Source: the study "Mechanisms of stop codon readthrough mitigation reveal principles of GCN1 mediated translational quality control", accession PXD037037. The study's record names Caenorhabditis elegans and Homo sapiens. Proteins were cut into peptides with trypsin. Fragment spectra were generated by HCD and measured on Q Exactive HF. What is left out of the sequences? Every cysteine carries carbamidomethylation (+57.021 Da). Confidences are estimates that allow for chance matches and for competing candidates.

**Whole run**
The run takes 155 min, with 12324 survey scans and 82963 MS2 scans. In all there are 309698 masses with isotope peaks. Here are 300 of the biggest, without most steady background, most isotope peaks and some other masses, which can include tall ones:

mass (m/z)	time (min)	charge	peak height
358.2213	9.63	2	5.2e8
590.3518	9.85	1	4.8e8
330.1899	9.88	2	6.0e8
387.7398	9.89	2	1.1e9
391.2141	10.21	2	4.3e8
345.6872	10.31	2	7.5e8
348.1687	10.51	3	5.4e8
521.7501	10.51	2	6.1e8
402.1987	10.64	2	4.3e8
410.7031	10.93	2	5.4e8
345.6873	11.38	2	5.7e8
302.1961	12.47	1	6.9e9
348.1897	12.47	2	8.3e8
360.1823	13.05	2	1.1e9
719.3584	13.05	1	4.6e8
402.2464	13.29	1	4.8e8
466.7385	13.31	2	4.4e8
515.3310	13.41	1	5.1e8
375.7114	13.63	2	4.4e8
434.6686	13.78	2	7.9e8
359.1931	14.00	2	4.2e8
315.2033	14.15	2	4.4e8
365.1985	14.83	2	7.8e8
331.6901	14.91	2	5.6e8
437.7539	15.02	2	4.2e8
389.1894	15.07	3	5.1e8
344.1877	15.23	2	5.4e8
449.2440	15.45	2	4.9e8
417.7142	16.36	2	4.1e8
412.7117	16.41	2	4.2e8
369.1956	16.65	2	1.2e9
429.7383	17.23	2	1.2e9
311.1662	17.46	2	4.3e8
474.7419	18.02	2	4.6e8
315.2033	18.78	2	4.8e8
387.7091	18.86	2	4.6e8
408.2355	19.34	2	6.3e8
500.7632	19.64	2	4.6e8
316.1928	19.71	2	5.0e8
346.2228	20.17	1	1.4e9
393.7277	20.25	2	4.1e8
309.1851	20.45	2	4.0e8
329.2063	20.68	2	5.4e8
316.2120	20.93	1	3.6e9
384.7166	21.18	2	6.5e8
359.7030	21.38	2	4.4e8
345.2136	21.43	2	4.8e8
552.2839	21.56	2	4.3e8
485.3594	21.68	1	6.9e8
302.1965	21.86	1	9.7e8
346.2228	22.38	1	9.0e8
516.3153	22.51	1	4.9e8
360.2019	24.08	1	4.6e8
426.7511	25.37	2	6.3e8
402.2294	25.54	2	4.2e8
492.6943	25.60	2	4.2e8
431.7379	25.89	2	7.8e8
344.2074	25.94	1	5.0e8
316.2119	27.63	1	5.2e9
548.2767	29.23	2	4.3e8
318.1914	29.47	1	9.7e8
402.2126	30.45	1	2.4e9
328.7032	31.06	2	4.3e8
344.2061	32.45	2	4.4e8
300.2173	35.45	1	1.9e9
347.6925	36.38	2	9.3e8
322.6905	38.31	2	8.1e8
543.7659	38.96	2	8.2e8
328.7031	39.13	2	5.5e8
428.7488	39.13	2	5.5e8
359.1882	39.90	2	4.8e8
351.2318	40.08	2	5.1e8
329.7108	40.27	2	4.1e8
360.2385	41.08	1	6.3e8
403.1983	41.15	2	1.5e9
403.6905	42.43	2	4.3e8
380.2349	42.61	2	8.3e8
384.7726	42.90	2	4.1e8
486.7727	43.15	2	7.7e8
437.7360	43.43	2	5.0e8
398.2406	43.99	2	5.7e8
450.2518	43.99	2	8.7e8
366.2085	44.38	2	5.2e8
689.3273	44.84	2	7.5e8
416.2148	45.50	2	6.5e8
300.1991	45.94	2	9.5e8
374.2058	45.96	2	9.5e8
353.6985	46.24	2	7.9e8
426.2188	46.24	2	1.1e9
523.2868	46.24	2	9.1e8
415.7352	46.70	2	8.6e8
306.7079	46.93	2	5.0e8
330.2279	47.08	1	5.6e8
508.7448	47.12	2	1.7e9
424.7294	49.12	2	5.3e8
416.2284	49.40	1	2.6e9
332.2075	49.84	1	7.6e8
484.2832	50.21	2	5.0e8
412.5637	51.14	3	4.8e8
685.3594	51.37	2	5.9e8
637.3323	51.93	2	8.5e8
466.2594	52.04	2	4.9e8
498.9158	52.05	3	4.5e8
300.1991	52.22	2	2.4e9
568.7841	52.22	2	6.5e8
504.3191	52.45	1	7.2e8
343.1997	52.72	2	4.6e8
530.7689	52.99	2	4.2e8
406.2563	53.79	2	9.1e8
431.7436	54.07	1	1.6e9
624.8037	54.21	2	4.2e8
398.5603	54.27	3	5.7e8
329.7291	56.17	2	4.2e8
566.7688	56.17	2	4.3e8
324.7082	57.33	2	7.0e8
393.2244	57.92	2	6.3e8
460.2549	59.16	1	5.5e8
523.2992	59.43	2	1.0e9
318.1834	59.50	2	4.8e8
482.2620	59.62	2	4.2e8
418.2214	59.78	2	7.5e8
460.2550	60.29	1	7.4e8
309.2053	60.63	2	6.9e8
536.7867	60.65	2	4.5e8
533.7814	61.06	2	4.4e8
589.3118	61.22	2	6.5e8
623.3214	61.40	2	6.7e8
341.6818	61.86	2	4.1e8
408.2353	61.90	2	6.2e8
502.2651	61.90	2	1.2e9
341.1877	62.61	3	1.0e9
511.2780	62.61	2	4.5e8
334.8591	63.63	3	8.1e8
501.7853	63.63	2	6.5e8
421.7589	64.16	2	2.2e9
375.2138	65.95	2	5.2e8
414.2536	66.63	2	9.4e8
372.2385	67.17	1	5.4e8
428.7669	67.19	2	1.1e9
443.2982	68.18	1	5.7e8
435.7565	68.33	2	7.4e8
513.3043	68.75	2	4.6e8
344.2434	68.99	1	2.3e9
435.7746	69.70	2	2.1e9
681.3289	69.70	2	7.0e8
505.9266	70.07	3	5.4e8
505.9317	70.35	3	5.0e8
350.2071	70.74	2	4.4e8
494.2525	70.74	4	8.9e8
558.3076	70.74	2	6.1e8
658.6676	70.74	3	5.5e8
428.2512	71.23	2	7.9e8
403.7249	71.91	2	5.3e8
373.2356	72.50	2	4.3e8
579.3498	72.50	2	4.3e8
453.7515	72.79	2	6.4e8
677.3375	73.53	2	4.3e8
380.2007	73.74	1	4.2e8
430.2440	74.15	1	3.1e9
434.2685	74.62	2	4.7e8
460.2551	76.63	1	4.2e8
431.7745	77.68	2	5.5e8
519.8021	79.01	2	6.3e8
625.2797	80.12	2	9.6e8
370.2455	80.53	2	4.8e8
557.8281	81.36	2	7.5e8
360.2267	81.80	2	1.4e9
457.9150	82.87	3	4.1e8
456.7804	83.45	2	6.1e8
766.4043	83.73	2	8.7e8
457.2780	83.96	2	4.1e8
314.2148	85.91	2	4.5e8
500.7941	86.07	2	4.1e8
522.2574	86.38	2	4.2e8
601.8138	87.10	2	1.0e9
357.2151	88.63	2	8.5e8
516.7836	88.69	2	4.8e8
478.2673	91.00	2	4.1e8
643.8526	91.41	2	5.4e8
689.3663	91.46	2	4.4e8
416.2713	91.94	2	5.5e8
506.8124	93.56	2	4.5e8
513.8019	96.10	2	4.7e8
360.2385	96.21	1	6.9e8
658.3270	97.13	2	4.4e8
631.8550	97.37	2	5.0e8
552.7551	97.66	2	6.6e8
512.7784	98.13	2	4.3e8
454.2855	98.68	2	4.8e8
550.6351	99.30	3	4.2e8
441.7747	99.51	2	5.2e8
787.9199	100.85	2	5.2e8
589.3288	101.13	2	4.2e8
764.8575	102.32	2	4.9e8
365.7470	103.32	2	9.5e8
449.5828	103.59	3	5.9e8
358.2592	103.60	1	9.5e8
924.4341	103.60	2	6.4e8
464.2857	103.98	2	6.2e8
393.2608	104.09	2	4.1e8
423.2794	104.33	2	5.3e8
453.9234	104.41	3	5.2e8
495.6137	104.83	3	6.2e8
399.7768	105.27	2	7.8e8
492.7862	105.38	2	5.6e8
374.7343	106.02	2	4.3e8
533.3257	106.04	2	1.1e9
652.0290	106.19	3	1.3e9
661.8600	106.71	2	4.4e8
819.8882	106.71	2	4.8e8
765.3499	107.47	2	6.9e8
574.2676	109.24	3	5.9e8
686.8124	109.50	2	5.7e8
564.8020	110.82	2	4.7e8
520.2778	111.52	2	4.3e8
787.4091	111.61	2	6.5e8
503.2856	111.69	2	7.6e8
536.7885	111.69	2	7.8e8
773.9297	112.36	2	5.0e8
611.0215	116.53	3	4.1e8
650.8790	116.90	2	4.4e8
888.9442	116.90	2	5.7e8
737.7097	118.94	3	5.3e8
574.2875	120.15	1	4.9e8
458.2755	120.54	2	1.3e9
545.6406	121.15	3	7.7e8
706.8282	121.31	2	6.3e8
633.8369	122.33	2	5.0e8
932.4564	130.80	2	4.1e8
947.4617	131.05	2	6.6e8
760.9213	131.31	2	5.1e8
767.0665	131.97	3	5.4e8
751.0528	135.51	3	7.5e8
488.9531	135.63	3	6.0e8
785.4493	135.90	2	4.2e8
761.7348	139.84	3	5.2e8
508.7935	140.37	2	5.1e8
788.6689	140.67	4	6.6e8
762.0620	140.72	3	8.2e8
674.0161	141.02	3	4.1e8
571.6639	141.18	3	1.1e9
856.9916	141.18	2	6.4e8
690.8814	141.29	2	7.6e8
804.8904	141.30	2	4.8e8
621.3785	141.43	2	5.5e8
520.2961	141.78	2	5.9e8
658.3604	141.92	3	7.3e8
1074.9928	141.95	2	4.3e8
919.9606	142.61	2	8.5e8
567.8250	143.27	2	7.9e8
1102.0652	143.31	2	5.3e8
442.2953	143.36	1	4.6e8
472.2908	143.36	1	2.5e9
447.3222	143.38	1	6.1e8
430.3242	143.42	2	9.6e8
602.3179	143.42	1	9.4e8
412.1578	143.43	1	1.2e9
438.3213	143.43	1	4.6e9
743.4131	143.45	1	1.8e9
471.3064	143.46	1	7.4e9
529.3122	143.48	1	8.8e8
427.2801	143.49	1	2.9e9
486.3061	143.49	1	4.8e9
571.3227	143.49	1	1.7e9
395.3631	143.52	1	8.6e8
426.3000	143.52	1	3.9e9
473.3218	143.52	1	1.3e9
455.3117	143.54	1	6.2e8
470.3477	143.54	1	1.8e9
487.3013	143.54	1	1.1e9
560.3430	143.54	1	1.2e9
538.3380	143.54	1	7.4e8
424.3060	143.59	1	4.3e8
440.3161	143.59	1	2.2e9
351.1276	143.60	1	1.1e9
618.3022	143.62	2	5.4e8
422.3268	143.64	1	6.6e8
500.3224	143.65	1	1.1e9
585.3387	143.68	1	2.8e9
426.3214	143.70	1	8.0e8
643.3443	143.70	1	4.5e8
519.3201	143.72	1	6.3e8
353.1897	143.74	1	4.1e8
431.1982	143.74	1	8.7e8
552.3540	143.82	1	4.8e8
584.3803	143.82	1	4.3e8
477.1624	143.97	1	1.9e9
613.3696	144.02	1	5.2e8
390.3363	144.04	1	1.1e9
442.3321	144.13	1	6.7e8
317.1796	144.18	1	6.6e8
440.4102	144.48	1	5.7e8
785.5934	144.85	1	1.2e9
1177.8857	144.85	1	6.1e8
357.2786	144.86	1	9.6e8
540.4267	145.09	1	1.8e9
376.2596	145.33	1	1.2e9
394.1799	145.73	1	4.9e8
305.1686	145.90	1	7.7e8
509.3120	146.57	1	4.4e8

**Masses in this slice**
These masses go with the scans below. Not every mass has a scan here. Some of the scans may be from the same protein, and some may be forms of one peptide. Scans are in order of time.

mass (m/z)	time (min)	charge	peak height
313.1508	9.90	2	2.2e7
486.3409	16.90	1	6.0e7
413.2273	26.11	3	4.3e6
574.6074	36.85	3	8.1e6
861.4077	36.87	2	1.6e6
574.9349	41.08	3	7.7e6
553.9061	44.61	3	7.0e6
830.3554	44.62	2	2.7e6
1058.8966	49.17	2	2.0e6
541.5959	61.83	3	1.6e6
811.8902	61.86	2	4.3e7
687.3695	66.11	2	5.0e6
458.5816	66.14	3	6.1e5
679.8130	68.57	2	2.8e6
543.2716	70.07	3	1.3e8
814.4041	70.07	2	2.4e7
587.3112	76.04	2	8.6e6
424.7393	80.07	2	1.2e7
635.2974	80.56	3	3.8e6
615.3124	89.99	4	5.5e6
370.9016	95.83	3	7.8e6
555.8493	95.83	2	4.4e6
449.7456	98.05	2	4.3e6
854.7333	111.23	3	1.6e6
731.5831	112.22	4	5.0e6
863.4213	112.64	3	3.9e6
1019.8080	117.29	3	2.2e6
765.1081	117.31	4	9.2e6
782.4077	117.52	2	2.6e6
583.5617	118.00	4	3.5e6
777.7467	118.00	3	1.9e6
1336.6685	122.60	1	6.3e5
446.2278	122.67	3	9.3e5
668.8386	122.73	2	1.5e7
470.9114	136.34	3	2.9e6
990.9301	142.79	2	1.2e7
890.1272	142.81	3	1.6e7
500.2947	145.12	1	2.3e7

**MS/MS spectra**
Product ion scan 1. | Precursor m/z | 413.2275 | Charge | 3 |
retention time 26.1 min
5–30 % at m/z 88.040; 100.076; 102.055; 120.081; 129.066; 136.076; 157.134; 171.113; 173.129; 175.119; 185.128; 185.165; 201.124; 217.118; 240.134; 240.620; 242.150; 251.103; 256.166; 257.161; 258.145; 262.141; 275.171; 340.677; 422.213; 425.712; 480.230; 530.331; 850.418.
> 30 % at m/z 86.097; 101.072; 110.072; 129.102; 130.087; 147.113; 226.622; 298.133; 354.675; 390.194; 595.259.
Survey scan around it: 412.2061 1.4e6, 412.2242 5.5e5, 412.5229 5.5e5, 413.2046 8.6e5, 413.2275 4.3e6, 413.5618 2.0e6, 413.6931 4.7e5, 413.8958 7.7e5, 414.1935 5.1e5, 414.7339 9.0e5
Fragment matches:
86.10: imm(L/I)
298.13: b5++
129.10: y1-H2O
390.19: b7++
147.11: y1
110.07: imm(H)
130.09: y1-NH3
354.68: b6++
595.26: b5
101.07: imm(Q)
258.15: y2-NH3
240.62: b4++
425.71: b8++
850.42: b8
102.06: imm(E)
257.16: y2-H2O
480.23: b4
157.13: LA-CO internal
275.17: y2
185.13: LA internal
530.33: y5
242.15: IQ internal
88.04: imm(D)
256.17: LAA internal
Likeliest peptide: GREHDLAAIQK
Assignment confidence: secure
From: Probable phospholipase D F09G2.8 (F09G2.8, O17405)

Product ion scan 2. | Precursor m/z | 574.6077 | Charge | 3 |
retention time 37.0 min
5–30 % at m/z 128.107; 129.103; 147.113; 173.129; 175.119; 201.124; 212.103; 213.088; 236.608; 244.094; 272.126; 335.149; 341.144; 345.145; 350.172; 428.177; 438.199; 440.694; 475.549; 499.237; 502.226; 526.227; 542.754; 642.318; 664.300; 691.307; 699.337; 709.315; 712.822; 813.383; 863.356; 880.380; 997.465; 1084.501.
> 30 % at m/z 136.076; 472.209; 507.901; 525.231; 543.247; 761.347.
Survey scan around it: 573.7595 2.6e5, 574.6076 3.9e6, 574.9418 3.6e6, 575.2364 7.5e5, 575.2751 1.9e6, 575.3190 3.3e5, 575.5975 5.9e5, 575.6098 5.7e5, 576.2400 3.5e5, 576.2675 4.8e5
Fragment matches:
543.25: y4
507.90: y14+++
761.35: y14++
472.21: y3
525.23: PPNES internal
173.13: a2
712.82: y13++
997.47: y9
272.13: y4++
236.61: y3++
699.34: y6
335.15: y2
475.55: y13+++
201.12: b2
212.10: PN internal
499.24: y9++
175.12: y1
428.18: PNES internal
642.32: y5
438.20: PPNE internal
341.14: PNE internal
1084.50: y10
813.38: y7
350.17: y6++
244.09: NE internal
542.75: y10++
664.30: y12++
Likeliest peptide: VTPPNESPSNGVAHCR
Assignment confidence: secure
From: UPF0375 protein ule-4 (ule-4, O62053)

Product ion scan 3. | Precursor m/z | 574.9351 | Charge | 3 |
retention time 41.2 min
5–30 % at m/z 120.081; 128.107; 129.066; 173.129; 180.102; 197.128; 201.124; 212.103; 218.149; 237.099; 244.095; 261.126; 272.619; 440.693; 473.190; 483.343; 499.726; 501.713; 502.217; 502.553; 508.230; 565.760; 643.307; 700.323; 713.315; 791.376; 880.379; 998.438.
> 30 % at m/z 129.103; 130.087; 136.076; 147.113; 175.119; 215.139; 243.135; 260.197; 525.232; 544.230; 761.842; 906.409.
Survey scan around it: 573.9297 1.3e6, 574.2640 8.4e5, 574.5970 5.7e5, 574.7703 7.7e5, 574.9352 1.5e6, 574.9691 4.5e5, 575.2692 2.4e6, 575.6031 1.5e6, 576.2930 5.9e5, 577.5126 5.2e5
Fragment matches: none
Likeliest peptide: no peptide assigned

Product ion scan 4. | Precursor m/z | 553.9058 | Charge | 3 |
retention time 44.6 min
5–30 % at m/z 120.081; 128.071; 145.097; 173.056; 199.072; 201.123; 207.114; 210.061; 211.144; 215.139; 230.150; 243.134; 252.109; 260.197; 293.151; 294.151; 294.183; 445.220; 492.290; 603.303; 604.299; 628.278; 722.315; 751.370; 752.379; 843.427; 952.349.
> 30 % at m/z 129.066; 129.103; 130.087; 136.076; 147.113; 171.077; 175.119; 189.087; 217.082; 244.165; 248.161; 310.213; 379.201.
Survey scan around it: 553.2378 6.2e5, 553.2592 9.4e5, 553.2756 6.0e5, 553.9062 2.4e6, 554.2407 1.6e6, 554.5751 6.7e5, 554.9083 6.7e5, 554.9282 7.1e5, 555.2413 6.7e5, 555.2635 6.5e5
Fragment matches:
147.11: y1
129.10: y1-H2O
217.08: b2
189.09: a2
248.16: y2
130.09: y1-NH3
136.08: imm(Y)
379.20: y3
722.32: y12++
843.43: y7
230.15: y2-H2O
199.07: b2-H2O
628.28: y10++
492.29: y4
Likeliest peptide: TDSTCN(deam)HSTYIMTK
Assignment confidence: probable
From: UPF0375 protein ule-4 (ule-4, O62053)

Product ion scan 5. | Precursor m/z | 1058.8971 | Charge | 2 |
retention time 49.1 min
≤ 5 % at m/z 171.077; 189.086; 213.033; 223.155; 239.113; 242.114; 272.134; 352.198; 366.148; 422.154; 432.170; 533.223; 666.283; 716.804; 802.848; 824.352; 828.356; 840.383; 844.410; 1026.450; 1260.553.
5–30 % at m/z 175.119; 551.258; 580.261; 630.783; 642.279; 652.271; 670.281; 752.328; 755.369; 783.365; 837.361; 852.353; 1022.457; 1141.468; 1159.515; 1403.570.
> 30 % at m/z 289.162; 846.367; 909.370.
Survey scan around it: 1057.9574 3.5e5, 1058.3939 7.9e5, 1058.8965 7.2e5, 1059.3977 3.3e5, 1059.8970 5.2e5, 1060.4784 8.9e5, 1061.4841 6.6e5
Fragment matches: none
Likeliest peptide: no peptide assigned

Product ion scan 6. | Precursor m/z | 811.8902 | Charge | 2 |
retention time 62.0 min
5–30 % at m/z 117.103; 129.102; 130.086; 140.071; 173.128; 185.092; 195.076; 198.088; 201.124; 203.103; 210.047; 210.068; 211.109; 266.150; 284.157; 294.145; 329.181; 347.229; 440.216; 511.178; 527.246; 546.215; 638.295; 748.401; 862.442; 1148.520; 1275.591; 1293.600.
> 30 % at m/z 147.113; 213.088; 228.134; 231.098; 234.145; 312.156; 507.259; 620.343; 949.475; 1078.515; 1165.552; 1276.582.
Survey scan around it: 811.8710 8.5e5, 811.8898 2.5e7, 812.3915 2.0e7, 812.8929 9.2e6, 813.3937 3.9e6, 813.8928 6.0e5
Fragment matches:
507.26: y4
213.09: b2-H2O
1165.55: y10
234.15: y2
312.16: b3-H2O
949.48: y8
228.13: VQ internal
231.10: b2
1078.52: y9
1276.58: y11-NH3
147.11: y1
620.34: y5
1293.60: y11
329.18: TVQ internal
347.23: y3
203.10: a2
862.44: y7
201.12: TV internal
748.40: y6
1275.59: y11-H2O
130.09: y1-NH3
129.10: y1-H2O
527.25: b5-H2O
173.13: TV-CO internal
440.22: b4-H2O
1148.52: y10-NH3
Likeliest peptide: ETVQSESNQICLSK
Assignment confidence: secure
From: Elongation factor 2 (eef-2, P29691)

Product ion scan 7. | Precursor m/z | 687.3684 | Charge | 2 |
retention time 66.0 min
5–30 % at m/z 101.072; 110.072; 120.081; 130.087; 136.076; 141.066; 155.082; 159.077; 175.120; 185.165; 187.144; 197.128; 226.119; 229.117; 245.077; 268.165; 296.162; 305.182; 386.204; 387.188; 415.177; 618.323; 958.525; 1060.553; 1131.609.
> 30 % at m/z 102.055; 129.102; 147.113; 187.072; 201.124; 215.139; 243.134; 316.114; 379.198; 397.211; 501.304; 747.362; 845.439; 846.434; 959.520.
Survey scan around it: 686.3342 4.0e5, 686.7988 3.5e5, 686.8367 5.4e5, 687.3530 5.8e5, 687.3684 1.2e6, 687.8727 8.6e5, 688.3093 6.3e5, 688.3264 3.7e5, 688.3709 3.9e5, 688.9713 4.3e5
Fragment matches:
215.14: a2
846.43: y7
243.13: b2
129.10: y1-H2O
147.11: y1
747.36: y6
397.21: b4-H2O
201.12: VE-CO internal
959.52: y8
102.06: a1
618.32: y5
229.12: VE internal
130.09: y1-NH3
101.07: imm(Q)
386.20: y3-NH3
1131.61: y10
1060.55: y9
296.16: b3-H2O
Likeliest peptide: ELATIVESQQQK
Assignment confidence: secure
From: Mediator of RNA polymerase II transcription subunit 21 (kbp-2, Q8MNT1)
Probably mixed in: ADEVITQDPVSAK [z=2] - b2 187.07, y3 305.18, b3 316.11, y5 501.30, y8 845.44, y9 958.53

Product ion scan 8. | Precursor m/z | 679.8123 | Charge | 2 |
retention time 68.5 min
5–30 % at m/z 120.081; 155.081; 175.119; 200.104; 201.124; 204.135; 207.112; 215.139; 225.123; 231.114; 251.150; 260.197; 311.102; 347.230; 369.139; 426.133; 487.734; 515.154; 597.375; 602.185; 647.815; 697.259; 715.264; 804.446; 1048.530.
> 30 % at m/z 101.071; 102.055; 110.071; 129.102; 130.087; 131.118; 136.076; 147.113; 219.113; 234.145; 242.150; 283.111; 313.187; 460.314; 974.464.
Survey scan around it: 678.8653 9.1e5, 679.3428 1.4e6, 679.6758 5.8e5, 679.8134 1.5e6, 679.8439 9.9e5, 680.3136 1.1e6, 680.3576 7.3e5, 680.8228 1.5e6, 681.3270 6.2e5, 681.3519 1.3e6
Fragment matches:
147.11: y1
283.11: a2
129.10: y1-H2O
136.08: imm(Y)
130.09: y1-NH3
102.06: imm(E)
234.15: y2
101.07: imm(Q)
647.82: precursor-CH4SO++
804.45: y7
347.23: y3
426.13: b3
Likeliest peptide: M(ox)YDESLQEISK
Assignment confidence: secure
From: Survival motor neuron protein (smn-1, G5EC16)

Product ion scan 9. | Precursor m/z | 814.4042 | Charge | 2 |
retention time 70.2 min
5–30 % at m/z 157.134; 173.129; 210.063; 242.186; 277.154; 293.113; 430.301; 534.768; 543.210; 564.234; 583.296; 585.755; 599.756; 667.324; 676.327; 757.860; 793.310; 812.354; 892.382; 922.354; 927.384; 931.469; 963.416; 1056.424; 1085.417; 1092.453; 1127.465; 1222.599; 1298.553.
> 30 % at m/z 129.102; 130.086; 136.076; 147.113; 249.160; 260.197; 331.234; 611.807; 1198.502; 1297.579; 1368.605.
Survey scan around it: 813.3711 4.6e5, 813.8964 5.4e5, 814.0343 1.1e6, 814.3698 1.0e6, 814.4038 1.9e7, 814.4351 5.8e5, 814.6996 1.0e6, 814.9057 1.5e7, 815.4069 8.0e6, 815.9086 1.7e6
Fragment matches:
147.11: y1
1198.50: b11
260.20: y2
249.16: a2
331.23: y3
130.09: y1-NH3
136.08: imm(Y)
1368.61: b13
611.81: y12++
129.10: y1-H2O
1297.58: b12
667.32: y13-H2O++
534.77: y10++
1127.47: b10
277.15: b2
676.33: y13++
931.47: y9
599.76: b11++
757.86: y14++
583.30: y11++
564.23: b10++
430.30: y4
1222.60: y12
1056.42: b9
812.35: b7
927.38: b8
242.19: y2-H2O
293.11: YE internal
Likeliest peptide: LYEGPHDDEAAVAIK
Assignment confidence: secure
From: Elongation factor 2 (eef-2, P29691)

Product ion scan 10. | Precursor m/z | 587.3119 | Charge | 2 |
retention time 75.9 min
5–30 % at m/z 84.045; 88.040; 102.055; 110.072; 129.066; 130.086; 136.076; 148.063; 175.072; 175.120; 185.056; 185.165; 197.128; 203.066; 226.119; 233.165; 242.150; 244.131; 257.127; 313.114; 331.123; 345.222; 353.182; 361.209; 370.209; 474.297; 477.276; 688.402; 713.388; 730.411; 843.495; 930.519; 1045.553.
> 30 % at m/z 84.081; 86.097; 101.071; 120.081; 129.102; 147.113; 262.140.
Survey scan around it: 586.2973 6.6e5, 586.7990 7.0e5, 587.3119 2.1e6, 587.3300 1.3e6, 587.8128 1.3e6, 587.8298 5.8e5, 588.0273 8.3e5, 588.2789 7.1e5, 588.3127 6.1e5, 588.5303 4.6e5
Fragment matches:
86.10: imm(L/I)
101.07: imm(Q)
84.08: imm(K-NH3)
129.10: y1-H2O
147.11: y1
262.14: y2
84.05: imm(Q-NH3)
361.21: y3
130.09: y1-NH3
313.11: b3-H2O
175.07: a2
370.21: QLQ internal
843.50: y7
185.06: b2-H2O
730.41: y6
242.15: QL internal
713.39: y6-NH3
203.07: b2
474.30: y4
331.12: b3
477.28: y8-H2O++
244.13: y2-H2O
88.04: a1
257.13: QQ internal
Likeliest peptide: DSQLQQIVDK
Assignment confidence: secure
From: Protein phosphatase 2B regulatory subunit cnb-1 (cnb-1, G5EDN6)

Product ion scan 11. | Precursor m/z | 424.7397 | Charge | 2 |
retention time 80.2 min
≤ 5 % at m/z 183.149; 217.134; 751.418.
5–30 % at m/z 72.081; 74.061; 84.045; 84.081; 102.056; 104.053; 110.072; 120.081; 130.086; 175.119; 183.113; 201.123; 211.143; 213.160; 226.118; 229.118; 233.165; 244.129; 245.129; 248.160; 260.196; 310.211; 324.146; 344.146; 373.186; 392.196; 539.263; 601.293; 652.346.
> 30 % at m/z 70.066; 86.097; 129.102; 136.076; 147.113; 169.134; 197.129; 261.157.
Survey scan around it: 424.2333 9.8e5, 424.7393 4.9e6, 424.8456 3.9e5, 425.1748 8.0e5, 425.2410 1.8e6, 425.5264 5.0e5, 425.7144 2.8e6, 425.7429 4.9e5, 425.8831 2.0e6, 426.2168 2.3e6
Fragment matches:
86.10: imm(L/I)
70.07: imm(P)
169.13: a2
129.10: y1-H2O
197.13: b2
261.16: y2
147.11: y1
120.08: imm(F)
84.08: imm(K-NH3)
130.09: y1-NH3
72.08: imm(V)
392.20: y3
652.35: y5
539.26: y4
310.21: b3
244.13: y2-NH3
104.05: imm(M)
213.16: VL internal
751.42: y6
Likeliest peptide: PVLFMNK
Assignment confidence: secure
From: Elongation factor 2 (eef-2, P29691)

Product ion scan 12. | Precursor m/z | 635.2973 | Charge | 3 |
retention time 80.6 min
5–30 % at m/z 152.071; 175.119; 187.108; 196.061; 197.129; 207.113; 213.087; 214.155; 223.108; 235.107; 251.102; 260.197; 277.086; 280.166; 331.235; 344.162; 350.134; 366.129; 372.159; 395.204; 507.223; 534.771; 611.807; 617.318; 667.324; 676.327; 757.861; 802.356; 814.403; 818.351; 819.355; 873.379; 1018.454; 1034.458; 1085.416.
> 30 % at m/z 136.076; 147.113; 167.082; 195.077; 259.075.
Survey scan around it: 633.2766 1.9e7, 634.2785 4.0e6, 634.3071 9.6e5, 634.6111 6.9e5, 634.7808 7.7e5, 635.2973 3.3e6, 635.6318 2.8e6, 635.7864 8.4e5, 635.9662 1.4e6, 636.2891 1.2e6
Against scan 9, the neutral mass is about 276.08 Da heavier. Recurring here: scan 9's y1, y2, y3, y10++, y12++, y13++ and y14++.
Fragment matches:
136.08: imm(Y)
259.08: b2-H2O
147.11: y1
350.13: YEG internal
611.81: y12++
372.16: b3-H2O
757.86: y14++
260.20: y2
667.32: y13-H2O++
213.09: b2-CH4SO
331.24: y3
277.09: b2
814.40: y15++
676.33: y13++
534.77: y10++
Likeliest peptide: EM(ox)LYEGPHDDEAAVAIK
Assignment confidence: secure
From: Elongation factor 2 (eef-2, P29691)

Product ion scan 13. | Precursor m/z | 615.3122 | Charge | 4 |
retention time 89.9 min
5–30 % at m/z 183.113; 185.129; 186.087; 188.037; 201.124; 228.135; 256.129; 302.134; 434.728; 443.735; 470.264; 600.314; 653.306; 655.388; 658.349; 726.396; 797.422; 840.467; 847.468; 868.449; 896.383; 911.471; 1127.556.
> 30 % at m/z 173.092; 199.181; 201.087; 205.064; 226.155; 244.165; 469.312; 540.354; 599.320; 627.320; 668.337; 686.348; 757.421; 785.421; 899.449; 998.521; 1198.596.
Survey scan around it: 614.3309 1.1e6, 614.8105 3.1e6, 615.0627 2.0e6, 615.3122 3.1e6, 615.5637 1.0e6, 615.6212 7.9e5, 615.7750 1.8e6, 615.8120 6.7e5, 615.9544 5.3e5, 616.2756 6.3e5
Fragment matches: none
Likeliest peptide: none found

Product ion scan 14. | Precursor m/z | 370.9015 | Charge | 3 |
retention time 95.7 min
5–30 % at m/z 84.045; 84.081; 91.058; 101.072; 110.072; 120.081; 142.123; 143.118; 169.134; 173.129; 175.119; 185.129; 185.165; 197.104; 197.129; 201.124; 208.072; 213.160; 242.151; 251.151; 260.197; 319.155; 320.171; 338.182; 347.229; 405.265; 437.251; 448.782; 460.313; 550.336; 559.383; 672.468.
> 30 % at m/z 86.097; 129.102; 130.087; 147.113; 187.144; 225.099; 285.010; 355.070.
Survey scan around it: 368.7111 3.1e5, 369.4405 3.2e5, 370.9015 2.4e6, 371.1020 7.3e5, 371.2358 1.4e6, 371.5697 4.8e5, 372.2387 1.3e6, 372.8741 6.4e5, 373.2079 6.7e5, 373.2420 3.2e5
Fragment matches:
86.10: imm(L/I)
187.14: a2
147.11: y1
225.10: SH internal
129.10: y1-H2O
130.09: y1-NH3
338.18: ISH internal
84.08: imm(K-NH3)
110.07: imm(H)
672.47: y6
405.27: y7++
347.23: y3
448.78: y8++
260.20: y2
197.10: SH-CO internal
559.38: y5
460.31: y4
437.25: SHLV internal
213.16: LV internal
320.17: ISH-H2O internal
173.13: IS-CO internal
197.13: b2-H2O
251.15: HL internal
201.12: IS internal
185.17: LV-CO internal
Likeliest peptide: TISHLVLSLK
Assignment confidence: secure
From: RuvB-like 1 (ruvb-1, O17607)

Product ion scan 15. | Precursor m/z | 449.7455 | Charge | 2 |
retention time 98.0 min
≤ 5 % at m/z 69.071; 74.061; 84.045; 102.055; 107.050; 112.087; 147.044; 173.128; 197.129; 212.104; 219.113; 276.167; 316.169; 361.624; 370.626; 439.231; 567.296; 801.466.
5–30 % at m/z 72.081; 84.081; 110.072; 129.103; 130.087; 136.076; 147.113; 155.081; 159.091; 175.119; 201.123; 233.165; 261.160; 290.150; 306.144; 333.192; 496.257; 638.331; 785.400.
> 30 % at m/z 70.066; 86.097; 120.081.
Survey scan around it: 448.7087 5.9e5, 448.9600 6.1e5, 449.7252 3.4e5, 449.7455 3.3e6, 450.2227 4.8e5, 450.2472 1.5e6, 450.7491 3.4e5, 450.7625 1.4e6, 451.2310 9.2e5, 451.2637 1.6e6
Fragment matches:
86.10: imm(L/I)
120.08: imm(F)
136.08: imm(Y)
233.17: a2
333.19: y2
147.11: y1
159.09: imm(W)
129.10: y1-H2O
638.33: y5
84.08: imm(K-NH3)
290.15: FAA internal
130.09: y1-NH3
306.14: AAY internal
496.26: y3
261.16: b2
785.40: y6
567.30: y4
219.11: FA internal
316.17: y2-NH3
Likeliest peptide: IFAAYWK
Assignment confidence: secure
From: Probable phospholipase D F09G2.8 (F09G2.8, O17405)

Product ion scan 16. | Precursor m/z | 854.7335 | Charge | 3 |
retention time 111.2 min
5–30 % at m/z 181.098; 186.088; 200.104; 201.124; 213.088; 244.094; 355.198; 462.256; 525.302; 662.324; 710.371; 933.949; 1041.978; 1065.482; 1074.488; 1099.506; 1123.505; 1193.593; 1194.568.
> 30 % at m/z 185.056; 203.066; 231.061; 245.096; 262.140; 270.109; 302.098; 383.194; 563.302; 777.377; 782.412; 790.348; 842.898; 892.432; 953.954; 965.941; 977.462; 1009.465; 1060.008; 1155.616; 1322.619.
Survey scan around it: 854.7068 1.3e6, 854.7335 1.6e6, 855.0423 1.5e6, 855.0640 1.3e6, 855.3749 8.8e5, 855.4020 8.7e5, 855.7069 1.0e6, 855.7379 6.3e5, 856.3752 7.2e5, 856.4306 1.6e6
Fragment matches:
1060.01: y20++
953.95: y18++
1322.62: y12
383.19: y6++
1193.59: y11
200.10: b2
Likeliest peptide: AQPM(ox)PDGLADDIEGGTVNARDEFK
Assignment confidence: favoured
Could also be: AQP(ox)MPDGLADDIEGGTVNARDEFK - outside chance
Positional isomers that this scan does not fully resolve.
From: Elongation factor 2 (eef-2, P29691)

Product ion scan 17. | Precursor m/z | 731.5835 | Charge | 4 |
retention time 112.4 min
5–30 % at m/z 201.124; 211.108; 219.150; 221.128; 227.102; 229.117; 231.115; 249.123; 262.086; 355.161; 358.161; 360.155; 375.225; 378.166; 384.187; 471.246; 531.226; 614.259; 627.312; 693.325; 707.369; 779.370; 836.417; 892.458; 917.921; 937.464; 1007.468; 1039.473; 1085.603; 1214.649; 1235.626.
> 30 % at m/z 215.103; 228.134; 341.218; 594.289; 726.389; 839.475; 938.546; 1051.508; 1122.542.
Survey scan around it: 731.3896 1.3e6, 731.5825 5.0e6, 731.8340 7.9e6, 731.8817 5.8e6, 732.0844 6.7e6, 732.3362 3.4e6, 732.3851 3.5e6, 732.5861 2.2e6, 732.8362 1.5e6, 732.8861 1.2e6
Fragment matches:
215.10: b2
1039.47: y16++
375.23: y3
693.33: y16+++
917.92: y14-NH3++
627.31: y5
Likeliest peptide: VDPTANM(ox)TPEQLQFHYFNM(ox)HDLDK
Assignment confidence: uncertain
From: EF-hand domain-containing protein (CELE_F55A11.1, Q20796), if the peptide is right

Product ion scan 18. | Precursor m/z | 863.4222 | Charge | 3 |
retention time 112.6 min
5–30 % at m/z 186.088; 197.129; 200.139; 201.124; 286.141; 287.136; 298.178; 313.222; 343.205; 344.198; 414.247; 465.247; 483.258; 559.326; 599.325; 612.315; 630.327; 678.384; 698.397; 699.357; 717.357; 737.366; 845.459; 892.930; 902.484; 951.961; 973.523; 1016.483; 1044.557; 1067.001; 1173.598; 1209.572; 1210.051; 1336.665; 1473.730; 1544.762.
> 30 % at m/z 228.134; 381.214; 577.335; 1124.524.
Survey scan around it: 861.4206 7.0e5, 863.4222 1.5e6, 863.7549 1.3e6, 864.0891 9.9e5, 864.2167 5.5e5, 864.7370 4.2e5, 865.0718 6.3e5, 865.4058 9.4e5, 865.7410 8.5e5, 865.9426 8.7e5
Fragment matches:
228.13: b3
1124.52: y21++
845.46: y8
599.33: y6
1336.67: y13
902.48: y9
1173.60: y12
973.52: y10
951.96: y18++
1473.73: y14
1044.56: y11
698.40: y7
1067.00: y20++
343.21: y3
1209.57: y23++
200.14: a3
737.37: y14++
286.14: GID internal
186.09: GQ internal
1016.48: y19++
1544.76: y15
892.93: y17-NH3++
414.25: y4
Likeliest peptide: GLGIDTETQEAHYEAAGFVGQAPAR
Assignment confidence: secure
From: RuvB-like 1 (ruvb-1, O17607)

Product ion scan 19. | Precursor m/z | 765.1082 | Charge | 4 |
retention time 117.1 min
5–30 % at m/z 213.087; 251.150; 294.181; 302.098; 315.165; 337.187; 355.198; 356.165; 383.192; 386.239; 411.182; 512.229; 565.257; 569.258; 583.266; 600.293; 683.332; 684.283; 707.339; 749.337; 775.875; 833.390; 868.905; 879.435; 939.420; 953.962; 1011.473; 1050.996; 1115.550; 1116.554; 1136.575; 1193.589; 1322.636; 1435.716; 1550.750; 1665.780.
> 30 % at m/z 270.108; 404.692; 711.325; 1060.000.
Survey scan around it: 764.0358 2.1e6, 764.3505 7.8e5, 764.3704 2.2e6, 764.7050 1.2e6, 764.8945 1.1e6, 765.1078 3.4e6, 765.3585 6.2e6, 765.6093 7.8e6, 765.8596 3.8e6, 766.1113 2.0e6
Fragment matches:
711.33: b6
1060.00: y20++
404.69: b7++
270.11: PDG internal
1193.59: y11
356.17: b6++
583.27: b5
1322.64: y12
953.96: y18++
251.15: b2
868.91: y16++
569.26: PDGLAD internal
213.09: PD internal
294.18: y2
315.17: TVN internal
879.44: y7
1435.72: y13
939.42: b8
383.19: PDGL internal
1550.75: y14
512.23: b4
1011.47: y19++
411.18: b3
833.39: y15++
1051.00: y20-H2O++
1665.78: y15
302.10: ADD internal
565.26: b5-H2O
683.33: a6
1136.58: y10
775.88: y14++
Likeliest peptide: LHCTAQPMPDGLADDIEGGTVNARDEFK
Assignment confidence: secure
From: Elongation factor 2 (eef-2, P29691)

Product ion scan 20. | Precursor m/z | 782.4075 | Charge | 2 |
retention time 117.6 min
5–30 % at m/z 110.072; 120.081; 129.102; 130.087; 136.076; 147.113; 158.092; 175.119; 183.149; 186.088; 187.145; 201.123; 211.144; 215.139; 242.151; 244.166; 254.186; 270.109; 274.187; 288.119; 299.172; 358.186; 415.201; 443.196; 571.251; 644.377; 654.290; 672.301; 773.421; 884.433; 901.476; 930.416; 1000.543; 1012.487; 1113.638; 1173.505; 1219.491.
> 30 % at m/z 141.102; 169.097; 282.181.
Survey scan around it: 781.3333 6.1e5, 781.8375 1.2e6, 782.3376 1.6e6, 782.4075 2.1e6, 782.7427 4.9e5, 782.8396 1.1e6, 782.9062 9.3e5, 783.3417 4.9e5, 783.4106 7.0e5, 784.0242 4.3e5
Fragment matches:
136.08: imm(Y)
901.48: y8
1000.54: y9
175.12: y1
158.09: y1-NH3
884.43: y8-NH3
1113.64: y10
644.38: y6
288.12: b3
773.42: y7
270.11: b3-H2O
274.19: y2
242.15: GLA internal
Likeliest peptide: ESAYLVQEGLAEVR
Assignment confidence: secure
From: Probable phospholipase D F09G2.8 (F09G2.8, O17405)

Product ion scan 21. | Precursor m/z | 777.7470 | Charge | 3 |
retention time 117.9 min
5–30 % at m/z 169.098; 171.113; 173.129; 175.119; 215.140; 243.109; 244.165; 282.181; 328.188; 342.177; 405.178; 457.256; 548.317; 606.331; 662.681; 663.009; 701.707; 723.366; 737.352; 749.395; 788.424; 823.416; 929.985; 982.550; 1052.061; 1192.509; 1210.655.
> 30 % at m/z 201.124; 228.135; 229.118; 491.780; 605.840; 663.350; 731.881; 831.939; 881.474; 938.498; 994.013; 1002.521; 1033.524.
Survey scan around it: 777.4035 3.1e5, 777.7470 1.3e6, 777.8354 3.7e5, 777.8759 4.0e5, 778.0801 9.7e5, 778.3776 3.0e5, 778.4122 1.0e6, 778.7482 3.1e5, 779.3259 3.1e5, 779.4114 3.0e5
Fragment matches:
831.94: y15++
201.12: a2
229.12: b2
938.50: y17++
663.35: y12++
731.88: b13++
491.78: y9++
228.14: VQ internal
1002.52: y18++
881.47: y16++
994.01: y18-NH3++
605.84: y11++
175.12: y1
788.42: y14++
328.19: b3
342.18: VQN internal
1052.06: y19++
982.55: y9
929.99: y17-NH3++
457.26: y4
701.71: y19+++
243.11: QN internal
1210.66: y11
823.42: y15-NH3++
723.37: b13-NH3++
Likeliest peptide: DIVQNVSLHDLDIANARPQGR
Assignment confidence: secure
From: RuvB-like 1 (ruvb-1, O17607)

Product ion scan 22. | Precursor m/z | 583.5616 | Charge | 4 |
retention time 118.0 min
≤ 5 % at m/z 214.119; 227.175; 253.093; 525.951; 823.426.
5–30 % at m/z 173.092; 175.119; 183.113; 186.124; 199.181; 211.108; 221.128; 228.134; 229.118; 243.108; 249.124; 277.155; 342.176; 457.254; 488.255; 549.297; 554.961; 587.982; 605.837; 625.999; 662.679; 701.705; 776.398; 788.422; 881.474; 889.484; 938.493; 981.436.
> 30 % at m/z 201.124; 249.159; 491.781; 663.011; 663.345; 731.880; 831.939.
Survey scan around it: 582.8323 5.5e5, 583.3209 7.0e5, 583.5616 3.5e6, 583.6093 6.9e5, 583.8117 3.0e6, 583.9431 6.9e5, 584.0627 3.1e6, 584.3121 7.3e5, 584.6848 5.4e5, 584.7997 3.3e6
Same neutral mass as scan 21, at another charge and at about the same time. Recurring here: scan 21's y9++, y11++, y12++, y14++, y15++, y16++, y17++ and y19+++.
Fragment matches:
201.12: a2
663.35: y12++
731.88: b13++
831.94: y15++
491.78: y9++
229.12: b2
605.84: y11++
488.26: y13+++
788.42: y14++
938.49: y17++
228.13: VQ internal
881.47: y16++
175.12: y1
342.18: VQN internal
457.25: y4
554.96: y15+++
211.11: b2-H2O
549.30: y10++
186.12: NV-CO internal
626.00: y17+++
243.11: QN internal
587.98: y16+++
701.71: y19+++
214.12: NV internal
525.95: y14+++
823.43: y15-NH3++
253.09: HD internal
Likeliest peptide: DIVQNVSLHDLDIANARPQGR
Assignment confidence: secure
From: RuvB-like 1 (ruvb-1, O17607)

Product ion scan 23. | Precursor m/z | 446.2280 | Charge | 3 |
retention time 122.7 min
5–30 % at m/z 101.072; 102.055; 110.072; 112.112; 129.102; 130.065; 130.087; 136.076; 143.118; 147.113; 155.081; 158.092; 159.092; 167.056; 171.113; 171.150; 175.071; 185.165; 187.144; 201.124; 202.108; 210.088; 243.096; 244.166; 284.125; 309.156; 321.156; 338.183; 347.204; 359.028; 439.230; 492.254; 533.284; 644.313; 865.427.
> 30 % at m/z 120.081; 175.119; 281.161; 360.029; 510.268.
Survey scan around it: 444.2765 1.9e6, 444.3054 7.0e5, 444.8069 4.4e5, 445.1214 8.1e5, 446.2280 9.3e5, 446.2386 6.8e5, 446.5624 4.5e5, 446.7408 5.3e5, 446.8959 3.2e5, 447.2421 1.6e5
Fragment matches:
120.08: imm(F)
175.12: y1
533.28: y4
347.20: y3
159.09: imm(W)
101.07: imm(Q)
284.13: b3-H2O
175.07: a2
644.31: y5-NH3
158.09: y1-NH3
865.43: y7
Likeliest peptide: DSVVAGFQWATR
Assignment confidence: probable
From: Elongation factor 2 (eef-2, P29691)

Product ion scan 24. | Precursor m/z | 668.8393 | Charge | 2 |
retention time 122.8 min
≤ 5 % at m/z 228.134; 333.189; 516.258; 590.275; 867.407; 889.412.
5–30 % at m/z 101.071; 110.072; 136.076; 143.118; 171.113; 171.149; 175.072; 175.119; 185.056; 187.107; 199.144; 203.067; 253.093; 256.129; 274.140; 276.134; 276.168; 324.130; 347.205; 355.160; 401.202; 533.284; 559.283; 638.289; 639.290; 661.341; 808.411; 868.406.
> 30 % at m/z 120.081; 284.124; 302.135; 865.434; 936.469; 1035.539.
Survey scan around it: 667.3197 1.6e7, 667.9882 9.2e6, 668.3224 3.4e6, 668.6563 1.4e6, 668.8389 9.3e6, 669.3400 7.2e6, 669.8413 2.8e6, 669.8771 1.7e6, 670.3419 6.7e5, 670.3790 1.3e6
The same neutral mass as scan 23, in a different charge state and at about the same time. The peaks in common include that scan's y1, y3, y4 and y7.
Fragment matches:
936.47: y8
284.12: b3-H2O
865.43: y7
302.14: b3
1035.54: y9
120.08: imm(F)
203.07: b2
175.12: y1
661.34: y5
533.28: y4
808.41: y6
401.20: b4
347.21: y3
171.15: VV-CO internal
171.11: VA internal
175.07: a2
185.06: b2-H2O
101.07: imm(Q)
274.14: a3
199.14: VV internal
187.11: SV internal
276.17: y2
143.12: VA-CO internal
276.13: FQ internal
516.26: y4-NH3
228.13: VAG internal
Likeliest peptide: DSVVAGFQWATR
Assignment confidence: secure
From: Elongation factor 2 (eef-2, P29691)

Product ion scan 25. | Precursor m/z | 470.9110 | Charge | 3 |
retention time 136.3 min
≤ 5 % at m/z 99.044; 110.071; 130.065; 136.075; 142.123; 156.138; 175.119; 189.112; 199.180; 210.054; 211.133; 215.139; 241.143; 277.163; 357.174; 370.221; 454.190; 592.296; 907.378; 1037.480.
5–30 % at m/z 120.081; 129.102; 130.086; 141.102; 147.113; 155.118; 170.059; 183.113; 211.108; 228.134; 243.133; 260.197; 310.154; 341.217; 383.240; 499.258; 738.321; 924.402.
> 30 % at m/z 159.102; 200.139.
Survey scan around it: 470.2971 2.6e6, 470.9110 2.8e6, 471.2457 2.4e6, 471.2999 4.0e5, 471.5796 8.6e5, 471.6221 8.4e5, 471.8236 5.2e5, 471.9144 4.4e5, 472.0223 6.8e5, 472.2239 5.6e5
Fragment matches:
200.14: a2
147.11: y1
228.13: b2
260.20: y2
129.10: y1-H2O
130.09: y1-NH3
211.11: b2-NH3
120.08: imm(F)
499.26: y8++
592.30: y9++
Likeliest peptide: NLWGDRFFDLK
Assignment confidence: probable
From: Elongation factor 2 (eef-2, P29691)

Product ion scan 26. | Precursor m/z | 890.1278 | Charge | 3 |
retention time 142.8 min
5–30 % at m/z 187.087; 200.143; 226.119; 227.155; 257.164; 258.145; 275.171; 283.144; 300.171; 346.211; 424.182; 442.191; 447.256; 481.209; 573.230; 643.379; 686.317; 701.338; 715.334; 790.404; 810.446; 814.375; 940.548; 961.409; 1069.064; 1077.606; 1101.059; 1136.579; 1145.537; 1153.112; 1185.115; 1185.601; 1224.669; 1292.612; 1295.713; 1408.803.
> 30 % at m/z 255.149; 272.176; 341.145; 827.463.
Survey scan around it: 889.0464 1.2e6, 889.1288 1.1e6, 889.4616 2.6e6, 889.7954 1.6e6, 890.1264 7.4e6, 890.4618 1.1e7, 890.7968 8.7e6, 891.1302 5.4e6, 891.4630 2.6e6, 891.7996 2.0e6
Fragment matches:
827.46: y8
272.18: a2
341.15: PAGD internal
643.38: y6
940.55: y9
447.26: y4
1077.61: y10
300.17: b2
1295.71: y12
1224.67: y11
258.15: y2-NH3
346.21: y3
226.12: PAG internal
1185.12: y22++
275.17: y2
1153.11: y22-CH4SO++
1101.06: y20++
1136.58: y21++
1408.80: y13
790.40: y22+++
442.19: PAGDT internal
1069.06: y20-CH4SO++
Likeliest peptide: WLPAGDTM(ox)LQMIAFHLPSPVTAQK
Assignment confidence: uncertain
Could also be: WLPAGDTMLQM(ox)IAFHLPSPVTAQK - uncertain
Positional isomers that this scan does not fully resolve.
From: Elongation factor 2 (eef-2, P29691)

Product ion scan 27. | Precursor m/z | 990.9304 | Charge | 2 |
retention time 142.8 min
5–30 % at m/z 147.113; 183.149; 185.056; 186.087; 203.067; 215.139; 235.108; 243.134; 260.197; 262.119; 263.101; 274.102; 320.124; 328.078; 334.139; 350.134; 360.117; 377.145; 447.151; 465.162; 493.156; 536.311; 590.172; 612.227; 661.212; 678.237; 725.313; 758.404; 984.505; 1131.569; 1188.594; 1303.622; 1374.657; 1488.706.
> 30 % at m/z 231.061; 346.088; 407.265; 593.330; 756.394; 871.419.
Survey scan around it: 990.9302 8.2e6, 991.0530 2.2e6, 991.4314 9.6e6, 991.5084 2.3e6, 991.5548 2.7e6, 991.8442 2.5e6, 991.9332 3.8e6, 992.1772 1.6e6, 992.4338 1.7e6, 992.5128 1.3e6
Fragment matches:
346.09: b3
231.06: b2
756.39: y6
871.42: y7
593.33: y5
407.27: y3
1188.59: y10
1303.62: y11
984.51: y8
235.11: DF-CO internal
465.16: a4
147.11: y1
260.20: y2
334.14: GEF internal
203.07: a2
1374.66: y12
262.12: FN internal
328.08: b3-H2O
1488.71: y13
186.09: NA internal
590.17: b5-NH3
678.24: b6
350.13: YGE internal
536.31: y4
263.10: DF internal
320.12: DGF internal
1131.57: y9
493.16: b4
377.15: DFN internal
661.21: b6-NH3
Likeliest peptide: DDDFNADGFIDYGEFLK
Assignment confidence: secure
From: EF-hand domain-containing protein (CELE_F55A11.1, Q20796)

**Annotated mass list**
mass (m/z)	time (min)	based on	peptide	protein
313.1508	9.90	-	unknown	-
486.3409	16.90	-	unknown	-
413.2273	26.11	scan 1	GREHDLAAIQK	F09G2.8
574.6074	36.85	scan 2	VTPPNESPSNGVAHCR	ule-4
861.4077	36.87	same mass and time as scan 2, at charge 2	VTPPNESPSNGVAHCR	ule-4
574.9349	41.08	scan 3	unknown	-
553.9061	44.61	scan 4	TDSTCN(deam)HSTYIMTK	ule-4
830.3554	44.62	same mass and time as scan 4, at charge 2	TDSTCN(deam)HSTYIMTK	ule-4
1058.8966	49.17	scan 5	unknown	-
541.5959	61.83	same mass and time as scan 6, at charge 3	ETVQSESNQICLSK	eef-2
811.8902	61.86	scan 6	ETVQSESNQICLSK	eef-2
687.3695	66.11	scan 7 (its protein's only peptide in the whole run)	ELATIVESQQQK	kbp-2 (rests on one peptide)
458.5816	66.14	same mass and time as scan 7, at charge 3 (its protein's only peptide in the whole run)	ELATIVESQQQK	kbp-2 (rests on one peptide)
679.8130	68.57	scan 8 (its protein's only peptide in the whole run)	M(ox)YDESLQEISK	smn-1 (rests on one peptide)
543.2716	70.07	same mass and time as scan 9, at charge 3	LYEGPHDDEAAVAIK	eef-2
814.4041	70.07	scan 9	LYEGPHDDEAAVAIK	eef-2
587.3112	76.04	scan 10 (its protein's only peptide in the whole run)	DSQLQQIVDK	cnb-1 (rests on one peptide)
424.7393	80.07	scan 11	PVLFMNK	eef-2
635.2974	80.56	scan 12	EM(ox)LYEGPHDDEAAVAIK	eef-2
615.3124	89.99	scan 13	unknown	-
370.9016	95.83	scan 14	TISHLVLSLK	ruvb-1
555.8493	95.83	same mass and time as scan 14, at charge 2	TISHLVLSLK	ruvb-1
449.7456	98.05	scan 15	IFAAYWK	F09G2.8
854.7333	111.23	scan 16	AQPM(ox)PDGLADDIEGGTVNARDEFK (site uncertain)	eef-2
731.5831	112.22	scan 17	VDPTANM(ox)TPEQLQFHYFNM(ox)HDLDK (uncertain)	EF-hand domain-containing protein (Q20796), if the peptide is right
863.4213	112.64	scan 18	GLGIDTETQEAHYEAAGFVGQAPAR	ruvb-1
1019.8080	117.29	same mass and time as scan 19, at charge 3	LHCTAQPMPDGLADDIEGGTVNARDEFK	eef-2
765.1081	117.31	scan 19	LHCTAQPMPDGLADDIEGGTVNARDEFK	eef-2
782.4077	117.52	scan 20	ESAYLVQEGLAEVR	F09G2.8
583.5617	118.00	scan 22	DIVQNVSLHDLDIANARPQGR	ruvb-1
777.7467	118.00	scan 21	DIVQNVSLHDLDIANARPQGR	ruvb-1
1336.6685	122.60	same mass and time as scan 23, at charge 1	DSVVAGFQWATR	eef-2
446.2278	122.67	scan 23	DSVVAGFQWATR	eef-2
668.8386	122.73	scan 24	DSVVAGFQWATR	eef-2
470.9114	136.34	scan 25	NLWGDRFFDLK	eef-2
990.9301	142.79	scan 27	DDDFNADGFIDYGEFLK	EF-hand domain-containing protein (Q20796)
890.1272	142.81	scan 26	WLPAGDTM(ox)LQMIAFHLPSPVTAQK (site uncertain)	eef-2
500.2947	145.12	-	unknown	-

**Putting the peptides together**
- Scans 1, 15 and 20: 3 peptides of Probable phospholipase D F09G2.8 (F09G2.8, O17405). These scans cover residues 250-263, 323-329 and 379-389 of its 554 residues.
- Scans 2 and 4: 2 peptides of UPF0375 protein ule-4 (ule-4, O62053). These scans cover residues 53-82 of its 111 residues.
- Scans 6, 9, 11, 12, 16, 19, 23, 24, 25 and 26: 9 peptides of Elongation factor 2 (eef-2, P29691). These scans cover residues 165-171, 257-267, 337-360, 364-380, 575-588, 596-623 and 671-682 of its 852 residues.
- Scans 14, 18, 21 and 22: 3 peptides of RuvB-like 1 (ruvb-1, O17607). These scans cover residues 41-65, 171-180 and 251-271 of its 476 residues.